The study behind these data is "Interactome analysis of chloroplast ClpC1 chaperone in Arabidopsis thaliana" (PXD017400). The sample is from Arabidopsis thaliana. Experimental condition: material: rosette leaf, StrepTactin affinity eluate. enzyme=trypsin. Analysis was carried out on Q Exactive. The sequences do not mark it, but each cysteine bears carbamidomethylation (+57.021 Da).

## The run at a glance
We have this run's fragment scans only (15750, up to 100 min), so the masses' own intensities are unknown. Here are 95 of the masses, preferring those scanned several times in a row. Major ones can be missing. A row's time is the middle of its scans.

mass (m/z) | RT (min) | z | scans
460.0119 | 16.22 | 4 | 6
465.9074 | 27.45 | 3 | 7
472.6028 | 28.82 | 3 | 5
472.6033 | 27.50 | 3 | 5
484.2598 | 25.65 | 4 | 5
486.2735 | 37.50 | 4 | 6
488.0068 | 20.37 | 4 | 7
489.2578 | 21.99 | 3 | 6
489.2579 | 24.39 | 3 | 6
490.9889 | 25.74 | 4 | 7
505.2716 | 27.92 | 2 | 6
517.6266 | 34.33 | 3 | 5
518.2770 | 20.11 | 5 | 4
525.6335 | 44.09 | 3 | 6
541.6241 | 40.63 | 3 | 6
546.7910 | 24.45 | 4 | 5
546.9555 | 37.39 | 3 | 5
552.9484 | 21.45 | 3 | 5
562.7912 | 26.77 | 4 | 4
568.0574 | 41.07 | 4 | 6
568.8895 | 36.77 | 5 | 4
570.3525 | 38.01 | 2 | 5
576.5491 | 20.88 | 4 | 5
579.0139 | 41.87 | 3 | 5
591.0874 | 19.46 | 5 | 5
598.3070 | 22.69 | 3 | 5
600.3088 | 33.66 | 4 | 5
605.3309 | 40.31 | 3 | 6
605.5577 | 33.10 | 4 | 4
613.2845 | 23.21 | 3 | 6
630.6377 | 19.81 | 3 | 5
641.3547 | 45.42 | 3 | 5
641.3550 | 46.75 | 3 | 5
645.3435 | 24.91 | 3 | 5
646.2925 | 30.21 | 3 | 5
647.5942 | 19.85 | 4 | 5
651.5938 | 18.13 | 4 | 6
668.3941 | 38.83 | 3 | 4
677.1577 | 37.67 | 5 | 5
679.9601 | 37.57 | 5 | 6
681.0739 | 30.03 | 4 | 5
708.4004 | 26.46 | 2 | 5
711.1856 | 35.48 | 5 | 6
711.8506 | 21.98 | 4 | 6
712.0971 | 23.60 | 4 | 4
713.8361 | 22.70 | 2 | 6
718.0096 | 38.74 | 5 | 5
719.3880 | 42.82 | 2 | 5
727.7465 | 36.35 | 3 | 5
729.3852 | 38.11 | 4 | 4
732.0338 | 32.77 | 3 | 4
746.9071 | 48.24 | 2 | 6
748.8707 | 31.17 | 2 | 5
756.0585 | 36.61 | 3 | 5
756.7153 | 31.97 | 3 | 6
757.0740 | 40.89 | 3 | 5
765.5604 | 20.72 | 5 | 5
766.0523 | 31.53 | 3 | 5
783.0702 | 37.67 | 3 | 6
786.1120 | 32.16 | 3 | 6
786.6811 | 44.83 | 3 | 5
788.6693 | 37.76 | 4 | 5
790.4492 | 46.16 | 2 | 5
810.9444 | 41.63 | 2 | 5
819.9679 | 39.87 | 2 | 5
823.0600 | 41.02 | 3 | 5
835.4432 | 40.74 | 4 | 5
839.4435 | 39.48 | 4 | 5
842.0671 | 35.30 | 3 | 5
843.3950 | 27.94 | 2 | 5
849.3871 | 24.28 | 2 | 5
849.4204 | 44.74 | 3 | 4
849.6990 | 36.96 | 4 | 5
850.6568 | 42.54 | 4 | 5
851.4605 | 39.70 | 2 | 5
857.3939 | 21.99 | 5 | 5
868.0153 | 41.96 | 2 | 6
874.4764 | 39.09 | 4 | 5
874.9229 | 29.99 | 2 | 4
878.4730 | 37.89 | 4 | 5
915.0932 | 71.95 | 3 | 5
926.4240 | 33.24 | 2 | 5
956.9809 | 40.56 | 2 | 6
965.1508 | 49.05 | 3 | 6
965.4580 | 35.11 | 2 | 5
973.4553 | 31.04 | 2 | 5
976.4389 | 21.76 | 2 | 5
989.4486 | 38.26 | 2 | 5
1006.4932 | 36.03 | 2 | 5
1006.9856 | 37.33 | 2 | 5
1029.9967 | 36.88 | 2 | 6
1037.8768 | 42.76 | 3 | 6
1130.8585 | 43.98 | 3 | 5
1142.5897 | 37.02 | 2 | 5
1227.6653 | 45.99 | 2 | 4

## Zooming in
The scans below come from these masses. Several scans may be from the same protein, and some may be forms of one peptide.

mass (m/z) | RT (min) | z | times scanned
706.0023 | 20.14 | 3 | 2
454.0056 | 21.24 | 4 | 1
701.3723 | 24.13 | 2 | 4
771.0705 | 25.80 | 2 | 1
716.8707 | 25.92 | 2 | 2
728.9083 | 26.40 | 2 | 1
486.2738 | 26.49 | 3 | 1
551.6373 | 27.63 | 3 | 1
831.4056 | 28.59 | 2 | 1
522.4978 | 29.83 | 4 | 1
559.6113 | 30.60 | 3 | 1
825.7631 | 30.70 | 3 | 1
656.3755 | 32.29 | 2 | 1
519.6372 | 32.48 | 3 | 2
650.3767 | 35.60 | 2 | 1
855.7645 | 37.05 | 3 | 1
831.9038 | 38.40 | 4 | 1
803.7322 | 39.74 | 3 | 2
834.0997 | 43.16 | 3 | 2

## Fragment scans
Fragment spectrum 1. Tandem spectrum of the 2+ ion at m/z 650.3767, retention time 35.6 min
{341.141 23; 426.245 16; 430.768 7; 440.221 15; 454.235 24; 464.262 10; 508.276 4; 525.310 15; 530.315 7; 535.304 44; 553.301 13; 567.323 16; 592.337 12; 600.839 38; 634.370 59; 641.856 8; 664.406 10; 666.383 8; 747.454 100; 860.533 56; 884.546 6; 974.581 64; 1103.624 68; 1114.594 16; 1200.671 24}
First choice: VPENIIVGFVGR [very strong, 99%]
Protein: Trigger factor-like protein TIG, Chloroplastic (TIG, Q8S9L5)
Peak assignments: 430.768 -> y8^2, 440.221 -> b4, 535.304 -> y5, 553.301 -> b5, 592.337 -> y11-NH3^2, 600.839 -> y11^2, 634.370 -> y6, 641.856 -> precursor-NH3^2, 666.383 -> b6, 747.454 -> y7, 860.533 -> y8, 974.581 -> y9, 1103.624 -> y10, 1200.671 -> y11

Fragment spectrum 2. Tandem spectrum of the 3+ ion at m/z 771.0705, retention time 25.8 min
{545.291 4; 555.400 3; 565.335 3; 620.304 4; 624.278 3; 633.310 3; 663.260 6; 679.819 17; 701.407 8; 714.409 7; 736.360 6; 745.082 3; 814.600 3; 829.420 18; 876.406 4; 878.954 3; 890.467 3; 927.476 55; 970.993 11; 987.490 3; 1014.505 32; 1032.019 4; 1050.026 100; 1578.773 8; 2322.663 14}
First choice: LVASSPVSVLPPRGDTDSAADTR [strong, 90%]
Protein: Transcription termination factor MTERF5, chloroplastic (MTERF5, F4JVI3)
Peak assignments: 620.304 -> y6, 679.819 -> y13^2, 736.360 -> y14^2, 829.420 -> y16^2, 878.954 -> y17^2, 927.476 -> y18^2, 970.993 -> y19^2, 1014.505 -> y20^2, 1050.026 -> y21^2

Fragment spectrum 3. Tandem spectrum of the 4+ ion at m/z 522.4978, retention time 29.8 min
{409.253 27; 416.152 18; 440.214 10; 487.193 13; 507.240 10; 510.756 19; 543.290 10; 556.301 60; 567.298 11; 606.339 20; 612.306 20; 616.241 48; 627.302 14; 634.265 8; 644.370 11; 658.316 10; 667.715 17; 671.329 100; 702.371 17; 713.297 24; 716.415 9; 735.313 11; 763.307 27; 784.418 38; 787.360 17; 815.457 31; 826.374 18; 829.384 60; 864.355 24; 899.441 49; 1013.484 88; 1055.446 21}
First choice: TFYDHAEPINDLDFHPR [strong, 90%]
Protein: Cleavage stimulation factor subunit 50 (CSTF50, Q8L4J2)
Peak assignments: 440.214 -> int. PIND, 487.193 -> int. YDHA, 556.301 -> y4, 671.329 -> y5, 735.313 -> b6, 784.418 -> y6, 864.355 -> b7, 899.441 -> y7, 1013.484 -> y8

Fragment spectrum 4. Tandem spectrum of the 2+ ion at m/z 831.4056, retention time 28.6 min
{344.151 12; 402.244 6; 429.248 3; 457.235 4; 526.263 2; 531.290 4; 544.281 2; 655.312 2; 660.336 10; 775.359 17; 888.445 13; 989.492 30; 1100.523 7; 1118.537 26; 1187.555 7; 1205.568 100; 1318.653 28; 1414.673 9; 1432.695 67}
First choice: TQNLSETIDEEGLGR [very strong, 99%]
Protein: MAR-binding filament-like protein (At2g14910, O82329)
Peak assignments: 402.244 -> y4, 526.263 -> b5-H2O, 531.290 -> y5, 655.312 -> b6-H2O, 660.336 -> y6, 775.359 -> y7, 888.445 -> y8, 989.492 -> y9, 1100.523 -> y10-H2O, 1118.537 -> y10, 1187.555 -> y11-H2O, 1205.568 -> y11, 1318.653 -> y12, 1414.673 -> y13-H2O, 1432.695 -> y13

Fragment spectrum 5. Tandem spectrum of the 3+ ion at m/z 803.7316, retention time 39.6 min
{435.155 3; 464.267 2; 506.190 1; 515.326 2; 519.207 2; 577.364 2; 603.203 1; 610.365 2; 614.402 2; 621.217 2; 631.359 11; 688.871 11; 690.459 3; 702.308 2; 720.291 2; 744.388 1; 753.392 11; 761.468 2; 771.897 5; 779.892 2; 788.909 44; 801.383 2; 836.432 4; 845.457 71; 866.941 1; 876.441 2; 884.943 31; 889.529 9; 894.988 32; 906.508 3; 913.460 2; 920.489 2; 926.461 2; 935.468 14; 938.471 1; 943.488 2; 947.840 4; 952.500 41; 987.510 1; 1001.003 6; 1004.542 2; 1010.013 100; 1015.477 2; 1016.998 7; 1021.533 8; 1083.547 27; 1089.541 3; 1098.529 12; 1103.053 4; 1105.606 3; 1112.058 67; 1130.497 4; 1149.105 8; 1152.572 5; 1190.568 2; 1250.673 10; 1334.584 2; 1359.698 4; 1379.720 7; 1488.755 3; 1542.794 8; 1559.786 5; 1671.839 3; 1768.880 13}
First choice: DAGFDDVIAEDRTDQFVQVLR [very strong, 99%]
Protein: Phosphoethanolamine N-methyltransferase 2 (NMT2, Q944H0)
Peak assignments: 435.155 -> int. GFDD, 506.190 -> b5, 515.326 -> y4, 603.203 -> b6-H2O, 614.402 -> y5, 621.217 -> b6, 631.359 -> y10^2, 688.871 -> y11^2, 720.291 -> b7, 744.388 -> y12-H2O^2, 753.392 -> y12^2, 761.468 -> y6, 788.909 -> y13^2, 845.457 -> y14^2, 889.529 -> y7, 894.988 -> y15^2, 943.488 -> y16-H2O^2, 952.500 -> y16^2, 1001.003 -> y17-H2O^2, 1010.013 -> y17^2, 1083.547 -> y18^2, 1103.053 -> y19-H2O^2, 1105.606 -> y9, 1112.058 -> y19^2, 1359.698 -> y11-NH3, 1488.755 -> y12-NH3, 1559.786 -> y13-NH3
Probably co-isolated: LTYYTPEYETKDTDILAAFR (3+), giving 464.267 -> y4, 906.508 -> y8, 1021.533 -> y9, 1250.673 -> y11, 1379.720 -> y12, 1542.794 -> y13, 1671.839 -> y14, 1768.880 -> y15

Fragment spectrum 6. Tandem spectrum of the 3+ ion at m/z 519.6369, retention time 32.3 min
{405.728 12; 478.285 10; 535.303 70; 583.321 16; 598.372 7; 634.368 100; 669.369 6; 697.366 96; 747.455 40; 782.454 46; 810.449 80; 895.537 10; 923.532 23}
Compared with scan 1, the neutral mass is about 257.15 Da heavier. Recurring here: scan 1's y5, y6 and y7. Shifted by that mass: that scan's b4 to 697.366 (b6 here), b5 to 810.449 (b7 here), b6 to 923.532 (b8 here).
First choice: TRVPENIIVGFVGR [strong, 90%]
Protein: Trigger factor-like protein TIG, Chloroplastic (TIG, Q8S9L5)
Peak assignments: 405.728 -> b7^2, 535.303 -> y5, 583.321 -> b5, 634.368 -> y6, 669.369 -> a6, 697.366 -> b6, 747.455 -> y7, 782.454 -> a7, 810.449 -> b7, 895.537 -> a8, 923.532 -> b8

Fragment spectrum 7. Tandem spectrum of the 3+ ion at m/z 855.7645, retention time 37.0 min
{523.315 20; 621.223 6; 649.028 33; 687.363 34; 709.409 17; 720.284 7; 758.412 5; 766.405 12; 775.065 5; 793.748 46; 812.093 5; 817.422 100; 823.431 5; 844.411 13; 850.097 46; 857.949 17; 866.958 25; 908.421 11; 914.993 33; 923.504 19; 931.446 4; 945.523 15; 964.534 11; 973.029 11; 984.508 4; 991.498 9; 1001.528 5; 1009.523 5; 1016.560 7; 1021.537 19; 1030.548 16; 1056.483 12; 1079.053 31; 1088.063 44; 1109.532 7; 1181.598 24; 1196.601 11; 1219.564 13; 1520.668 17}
Against scan 5, this peptide measures about 156.10 Da heavier. The peaks in common include that scan's b6 and b7. Moved by the same mass, divided by the ion's charge: scan 5's y10^2 to 709.409 (y11^2 here), y13^2 to 866.958 (y14^2 here), y14^2 to 923.504 (y15^2 here), y15^2 to 973.029 (y16^2 here), y16^2 to 1030.548 (y17^2 here).
First choice: DAGFDDVIAEDRTDQFVQVLRR [strong, 90%]
Protein: Phosphoethanolamine N-methyltransferase 2 (NMT2, Q944H0)
Peak assignments: 523.315 -> y8^2, 621.223 -> b6, 709.409 -> y11^2, 720.284 -> b7, 758.412 -> y12-NH3^2, 817.422 -> y21^3, 850.097 -> precursor-NH3^3, 857.949 -> y14-H2O^2, 866.958 -> y14^2, 914.993 -> y15-NH3^2, 923.504 -> y15^2, 964.534 -> y16-NH3^2, 973.029 -> y16^2, 1021.537 -> y17-H2O^2, 1030.548 -> y17^2, 1079.053 -> y18-H2O^2, 1088.063 -> y18^2, 1109.532 -> b20-NH3^2, 1181.598 -> y20-NH3^2, 1520.668 -> b14

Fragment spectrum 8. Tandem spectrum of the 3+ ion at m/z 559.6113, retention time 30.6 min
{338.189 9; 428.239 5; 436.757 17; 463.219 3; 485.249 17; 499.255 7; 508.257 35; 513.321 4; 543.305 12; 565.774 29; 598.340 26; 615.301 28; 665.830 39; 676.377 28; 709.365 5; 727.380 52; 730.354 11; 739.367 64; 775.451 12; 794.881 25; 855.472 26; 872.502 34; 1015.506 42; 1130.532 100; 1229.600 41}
First choice: AQFTVDCKELFYR [very strong, 99%]
Protein: Trigger factor-like protein TIG, Chloroplastic (TIG, Q8S9L5)
Peak assignments: 428.239 -> y6^2, 463.219 -> int. FTVD, 485.249 -> y3, 499.255 -> y7-H2O^2, 508.257 -> y7^2, 565.774 -> y8^2, 598.340 -> y4, 615.301 -> y9^2, 665.830 -> y10^2, 709.365 -> y5-H2O, 727.380 -> y5, 730.354 -> y11-H2O^2, 739.367 -> y11^2, 794.881 -> y12-NH3^2, 855.472 -> y6, 1015.506 -> y7, 1130.532 -> y8, 1229.600 -> y9

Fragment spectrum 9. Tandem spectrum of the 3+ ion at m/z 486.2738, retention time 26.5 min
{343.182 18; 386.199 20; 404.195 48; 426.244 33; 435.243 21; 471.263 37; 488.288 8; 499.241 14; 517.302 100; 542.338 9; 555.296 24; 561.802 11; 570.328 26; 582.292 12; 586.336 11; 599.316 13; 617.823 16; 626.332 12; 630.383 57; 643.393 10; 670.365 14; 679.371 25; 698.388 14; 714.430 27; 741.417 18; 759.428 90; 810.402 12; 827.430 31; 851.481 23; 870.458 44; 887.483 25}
First choice: VKDQVQEILEGAK [very strong, 99%]
Protein: Trigger factor-like protein TIG, Chloroplastic (TIG, Q8S9L5)
Peak assignments: 386.199 -> y4-H2O, 435.243 -> y8-H2O^2, 471.263 -> b4, 517.302 -> y5, 570.328 -> b5, 630.383 -> y6, 670.365 -> y12-H2O^2, 679.371 -> y12^2, 698.388 -> b6, 741.417 -> y7-H2O, 759.428 -> y7, 810.402 -> b7-NH3, 827.430 -> b7, 870.458 -> y8-NH3, 887.483 -> y8

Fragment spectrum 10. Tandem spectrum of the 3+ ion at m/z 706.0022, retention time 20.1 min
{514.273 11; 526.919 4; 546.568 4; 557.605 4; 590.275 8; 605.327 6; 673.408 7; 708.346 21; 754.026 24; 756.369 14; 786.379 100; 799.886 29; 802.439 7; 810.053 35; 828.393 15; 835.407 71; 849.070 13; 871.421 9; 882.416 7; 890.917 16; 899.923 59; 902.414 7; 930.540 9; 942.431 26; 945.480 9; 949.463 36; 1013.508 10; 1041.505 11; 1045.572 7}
First choice: SMVEASTSDYDKEKLQER [very strong, 99%]
Protein: Chaperonin CPN60-like 1, mitochondrial (At2g33210, Q8L7B5)
Peak assignments: 514.273 -> y8-H2O^2, 673.408 -> y5, 756.369 -> y12^2, 799.886 -> y13^2, 802.439 -> y6, 835.407 -> y14^2, 890.917 -> y15-H2O^2, 899.923 -> y15^2, 930.540 -> y7, 949.463 -> y16^2, 1045.572 -> y8

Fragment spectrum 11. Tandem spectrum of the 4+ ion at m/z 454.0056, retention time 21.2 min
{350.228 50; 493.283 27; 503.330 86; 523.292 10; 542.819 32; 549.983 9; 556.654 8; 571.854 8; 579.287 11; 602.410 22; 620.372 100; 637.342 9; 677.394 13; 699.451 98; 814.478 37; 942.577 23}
First choice: FQSPNPTVKDPVSIKR [very strong, 99%]
Protein: Protein ECERIFERUM 26 (CER26, Q9SVM9)
Peak assignments: 350.228 -> y6^2, 503.330 -> y4, 571.854 -> y10^2, 602.410 -> y5, 620.372 -> y11^2, 677.394 -> y12^2, 699.451 -> y6, 814.478 -> y7, 942.577 -> y8

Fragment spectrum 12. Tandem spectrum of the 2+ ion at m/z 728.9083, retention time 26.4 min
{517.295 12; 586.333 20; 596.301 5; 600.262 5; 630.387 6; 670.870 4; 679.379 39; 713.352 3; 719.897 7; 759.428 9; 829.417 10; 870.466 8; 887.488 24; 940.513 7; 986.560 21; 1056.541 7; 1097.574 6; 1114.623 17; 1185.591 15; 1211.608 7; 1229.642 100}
Same neutral mass as scan 9, in a different charge state and at about the same time. Recurring here: scan 9's y5, y6, y7, y8 and y12^2.
First choice: VKDQVQEILEGAK [very strong, 99%]
Protein: Trigger factor-like protein TIG, Chloroplastic (TIG, Q8S9L5)
Peak assignments: 517.295 -> y5, 630.387 -> y6, 679.379 -> y12^2, 719.897 -> precursor-H2O^2, 759.428 -> y7, 870.466 -> y8-NH3, 887.488 -> y8, 940.513 -> b8, 986.560 -> y9, 1097.574 -> y10-NH3, 1114.623 -> y10, 1229.642 -> y11

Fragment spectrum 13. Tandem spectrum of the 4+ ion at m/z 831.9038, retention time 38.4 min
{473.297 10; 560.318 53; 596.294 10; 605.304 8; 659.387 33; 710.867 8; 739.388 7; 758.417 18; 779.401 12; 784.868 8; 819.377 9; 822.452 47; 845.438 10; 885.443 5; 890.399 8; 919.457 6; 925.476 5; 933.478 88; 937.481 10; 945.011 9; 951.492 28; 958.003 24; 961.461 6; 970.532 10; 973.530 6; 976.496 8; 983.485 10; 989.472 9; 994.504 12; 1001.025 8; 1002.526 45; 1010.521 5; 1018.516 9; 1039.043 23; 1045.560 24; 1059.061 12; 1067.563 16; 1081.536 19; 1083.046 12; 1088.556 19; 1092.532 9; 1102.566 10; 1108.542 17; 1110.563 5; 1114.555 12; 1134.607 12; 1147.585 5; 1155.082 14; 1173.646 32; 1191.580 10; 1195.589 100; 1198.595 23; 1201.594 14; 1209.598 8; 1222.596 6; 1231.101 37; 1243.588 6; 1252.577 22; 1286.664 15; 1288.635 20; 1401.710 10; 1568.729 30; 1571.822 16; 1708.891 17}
First choice: GMVDSVFQAPMGTGTHHAVLSSYEYVSQGLR [strong, 90%]
Protein: Ribulose bisphosphate carboxylase/oxygenase activase, chloroplastic (RCA, P10896)
Peak assignments: 560.318 -> y5, 659.387 -> y6, 822.452 -> y7, 933.478 -> y8-H2O, 951.492 -> y8, 1081.536 -> y20^2, 1114.555 -> y9, 1195.589 -> y22^2, 1201.594 -> y10, 1222.596 -> y23-NH3^2, 1231.101 -> y23^2, 1243.588 -> b24-NH3^2, 1288.635 -> y11, 1401.710 -> y12, 1571.822 -> y14, 1708.891 -> y15

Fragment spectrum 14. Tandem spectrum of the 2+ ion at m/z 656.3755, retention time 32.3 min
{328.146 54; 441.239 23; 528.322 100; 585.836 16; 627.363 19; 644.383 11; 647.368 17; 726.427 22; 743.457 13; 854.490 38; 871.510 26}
First choice: [+42.0106]-VDAIQVAELRR [very strong, 99%]
Protein: TPR repeat-containing thioredoxin TDX (TDX, Q8VWG7)
Peak assignments: 328.146 -> b3, 441.239 -> b4, 528.322 -> y9^2, 585.836 -> y10^2, 627.363 -> y5-NH3, 644.383 -> y5, 647.368 -> precursor-H2O^2, 726.427 -> y6-NH3, 743.457 -> y6, 854.490 -> y7-NH3, 871.510 -> y7

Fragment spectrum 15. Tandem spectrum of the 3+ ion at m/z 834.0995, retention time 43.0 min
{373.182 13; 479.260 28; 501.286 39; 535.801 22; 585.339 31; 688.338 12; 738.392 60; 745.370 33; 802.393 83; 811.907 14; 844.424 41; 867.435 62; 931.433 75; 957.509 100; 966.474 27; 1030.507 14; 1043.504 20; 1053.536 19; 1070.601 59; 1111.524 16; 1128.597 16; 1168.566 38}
First choice: VLNM[+15.9949]VDGVLLVVDSVEGPM[+15.9949]PQTR [strong, 90%]
Protein: Putative elongation factor TypA-like SVR3, chloroplastic (SVR3, F4K410)
Peak assignments: 373.182 -> y6^2, 501.286 -> y4, 688.338 -> b6, 738.392 -> y7-CH4SO, 745.370 -> b7, 802.393 -> y7, 844.424 -> b8, 867.435 -> y8-CH4SO, 931.433 -> y8, 957.509 -> b9, 1030.507 -> y9, 1053.536 -> y10-CH4SO, 1070.601 -> b10, 1168.566 -> y11-CH4SO

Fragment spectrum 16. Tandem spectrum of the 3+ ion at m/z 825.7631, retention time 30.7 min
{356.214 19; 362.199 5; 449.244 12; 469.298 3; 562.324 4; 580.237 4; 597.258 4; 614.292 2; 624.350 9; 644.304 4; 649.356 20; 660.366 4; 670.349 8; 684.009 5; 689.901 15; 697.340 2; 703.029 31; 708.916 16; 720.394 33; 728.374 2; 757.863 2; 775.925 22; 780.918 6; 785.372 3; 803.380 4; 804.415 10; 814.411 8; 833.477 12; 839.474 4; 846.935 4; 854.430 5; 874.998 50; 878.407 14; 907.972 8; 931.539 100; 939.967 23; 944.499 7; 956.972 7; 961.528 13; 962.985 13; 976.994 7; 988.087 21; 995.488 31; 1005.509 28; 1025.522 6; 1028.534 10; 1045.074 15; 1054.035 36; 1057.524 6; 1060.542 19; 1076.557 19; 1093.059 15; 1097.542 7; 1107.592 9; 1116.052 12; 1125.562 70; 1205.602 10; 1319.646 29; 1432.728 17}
First choice: LLEIQGNM[+15.9949]KLNEDQLASLSSQK [very strong, 99%]
Protein: Trigger factor-like protein TIG, Chloroplastic (TIG, Q8S9L5)
Peak assignments: 356.214 -> b3, 362.199 -> y3, 449.244 -> y4, 469.298 -> b4, 562.324 -> y5, 649.356 -> y6, 720.394 -> y7, 780.918 -> y14^2, 833.477 -> y8, 854.430 -> y15^2, 907.972 -> y17-CH4SO^2, 939.967 -> y17^2, 944.499 -> y9-NH3, 961.528 -> y9, 995.488 -> y18-NH3^2, 1005.509 -> b18-NH3^2, 1028.534 -> y19-CH4SO^2, 1057.524 -> b19^2, 1060.542 -> y19^2, 1076.557 -> y10, 1116.052 -> y20-H2O^2, 1205.602 -> y11, 1319.646 -> y12, 1432.728 -> y13

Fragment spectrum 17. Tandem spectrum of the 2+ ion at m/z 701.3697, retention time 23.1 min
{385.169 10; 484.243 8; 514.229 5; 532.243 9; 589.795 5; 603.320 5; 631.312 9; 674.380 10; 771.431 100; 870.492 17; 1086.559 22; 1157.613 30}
First choice: FPASEVPPTETVK [strong, 90%]
Protein: MAR-binding filament-like protein (At2g14910, O82329)
Peak assignments: 484.243 -> int. PASEV, 514.229 -> b5-H2O, 532.243 -> b5, 603.320 -> a6, 631.312 -> b6, 674.380 -> y6, 771.431 -> y7, 870.492 -> y8, 1086.559 -> y10, 1157.613 -> y11

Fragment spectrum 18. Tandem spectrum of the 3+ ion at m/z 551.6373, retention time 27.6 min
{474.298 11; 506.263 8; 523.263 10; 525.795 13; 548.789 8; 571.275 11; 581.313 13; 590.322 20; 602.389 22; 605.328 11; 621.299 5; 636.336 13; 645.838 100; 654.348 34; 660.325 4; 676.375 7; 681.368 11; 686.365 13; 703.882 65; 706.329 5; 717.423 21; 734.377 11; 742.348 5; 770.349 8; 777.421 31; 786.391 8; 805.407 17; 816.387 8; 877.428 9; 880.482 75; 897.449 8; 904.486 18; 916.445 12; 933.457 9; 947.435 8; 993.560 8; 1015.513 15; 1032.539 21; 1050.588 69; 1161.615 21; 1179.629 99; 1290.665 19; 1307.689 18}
First choice: VFVQEGIYDKVVEK [very strong, 99%]
Protein: Aldehyde dehydrogenase family 2 member C4 (ALDH2C4, Q56YU0)
Peak assignments: 474.298 -> y4, 506.263 -> int. YDKV, 525.795 -> y9^2, 581.313 -> y10-H2O^2, 590.322 -> y10^2, 602.389 -> y5, 645.838 -> y11-NH3^2, 654.348 -> y11^2, 703.882 -> y12^2, 717.423 -> y6, 777.421 -> y13^2, 880.482 -> y7, 993.560 -> y8, 1050.588 -> y9, 1161.615 -> b10-H2O, 1179.629 -> y10, 1290.665 -> y11-NH3, 1307.689 -> y11

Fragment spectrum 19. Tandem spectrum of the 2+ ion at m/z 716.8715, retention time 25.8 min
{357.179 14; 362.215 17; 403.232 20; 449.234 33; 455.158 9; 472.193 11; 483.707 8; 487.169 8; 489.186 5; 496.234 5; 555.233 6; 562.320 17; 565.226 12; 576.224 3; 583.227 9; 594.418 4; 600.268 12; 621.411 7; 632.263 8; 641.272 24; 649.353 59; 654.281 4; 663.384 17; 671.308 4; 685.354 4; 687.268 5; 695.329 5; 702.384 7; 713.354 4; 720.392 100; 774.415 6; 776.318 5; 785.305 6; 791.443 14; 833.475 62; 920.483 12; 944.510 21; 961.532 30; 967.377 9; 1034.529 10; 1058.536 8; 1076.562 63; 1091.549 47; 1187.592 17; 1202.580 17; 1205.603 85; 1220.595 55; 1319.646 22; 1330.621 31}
Relative to scan 16, this peptide measures about 1042.54 Da lighter. Recurring here: scan 16's y5, y6, y7, y8, y9, y10, y11 and y12.
First choice: LNEDQLASLSSQK [very strong, 99%]
Protein: Trigger factor-like protein TIG, Chloroplastic (TIG, Q8S9L5)
Peak assignments: 357.179 -> b3, 449.234 -> y4, 562.320 -> y5, 600.268 -> b5, 649.353 -> y6, 685.354 -> a6, 702.384 -> y7-H2O, 713.354 -> b6, 720.392 -> y7, 833.475 -> y8, 944.510 -> y9-NH3, 961.532 -> y9, 1076.562 -> y10, 1187.592 -> y11-H2O, 1205.603 -> y11, 1319.646 -> y12

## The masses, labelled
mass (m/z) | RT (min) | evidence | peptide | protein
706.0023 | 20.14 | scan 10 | SMVEASTSDYDKEKLQER | At2g33210
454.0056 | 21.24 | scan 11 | FQSPNPTVKDPVSIKR | CER26
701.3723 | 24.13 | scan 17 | FPASEVPPTETVK | MAR-binding filament-like protein (O82329)
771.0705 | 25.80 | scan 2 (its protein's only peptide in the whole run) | LVASSPVSVLPPRGDTDSAADTR | MTERF5 (rests on one peptide)
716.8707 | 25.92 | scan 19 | LNEDQLASLSSQK | TIG
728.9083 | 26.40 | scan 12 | VKDQVQEILEGAK | TIG
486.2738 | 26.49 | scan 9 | VKDQVQEILEGAK | TIG
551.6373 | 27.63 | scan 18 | VFVQEGIYDKVVEK | ALDH2C4
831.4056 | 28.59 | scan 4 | TQNLSETIDEEGLGR | MAR-binding filament-like protein (O82329)
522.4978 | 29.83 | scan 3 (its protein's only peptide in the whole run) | TFYDHAEPINDLDFHPR | CSTF50 (rests on one peptide)
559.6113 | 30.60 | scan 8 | AQFTVDCKELFYR | TIG
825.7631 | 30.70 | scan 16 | LLEIQGNM[+15.9949]KLNEDQLASLSSQK | TIG
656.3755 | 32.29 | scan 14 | [+42.0106]-VDAIQVAELRR | TDX
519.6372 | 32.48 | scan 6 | TRVPENIIVGFVGR | TIG
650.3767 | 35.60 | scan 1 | VPENIIVGFVGR | TIG
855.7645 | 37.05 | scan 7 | DAGFDDVIAEDRTDQFVQVLRR | NMT2
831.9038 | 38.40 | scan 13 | GMVDSVFQAPMGTGTHHAVLSSYEYVSQGLR | RCA
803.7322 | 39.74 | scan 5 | DAGFDDVIAEDRTDQFVQVLR | NMT2
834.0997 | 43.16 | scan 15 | VLNM[+15.9949]VDGVLLVVDSVEGPM[+15.9949]PQTR | SVR3

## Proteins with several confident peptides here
- Scans 1, 6, 8, 9, 12, 16 and 19: 6 peptides of Trigger factor-like protein TIG, Chloroplastic (TIG, Q8S9L5). These scans cover residues 143-156, 348-360, 436-457 and 519-531 of its 547 residues.
- Scans 4 and 17: 2 peptides of MAR-binding filament-like protein (At2g14910, O82329). These scans cover residues 199-213 and 305-317 of its 386 residues.
- Scans 5 and 7: 2 peptides of Phosphoethanolamine N-methyltransferase 2 (NMT2, Q944H0). These scans cover residues 420-441 of its 491 residues.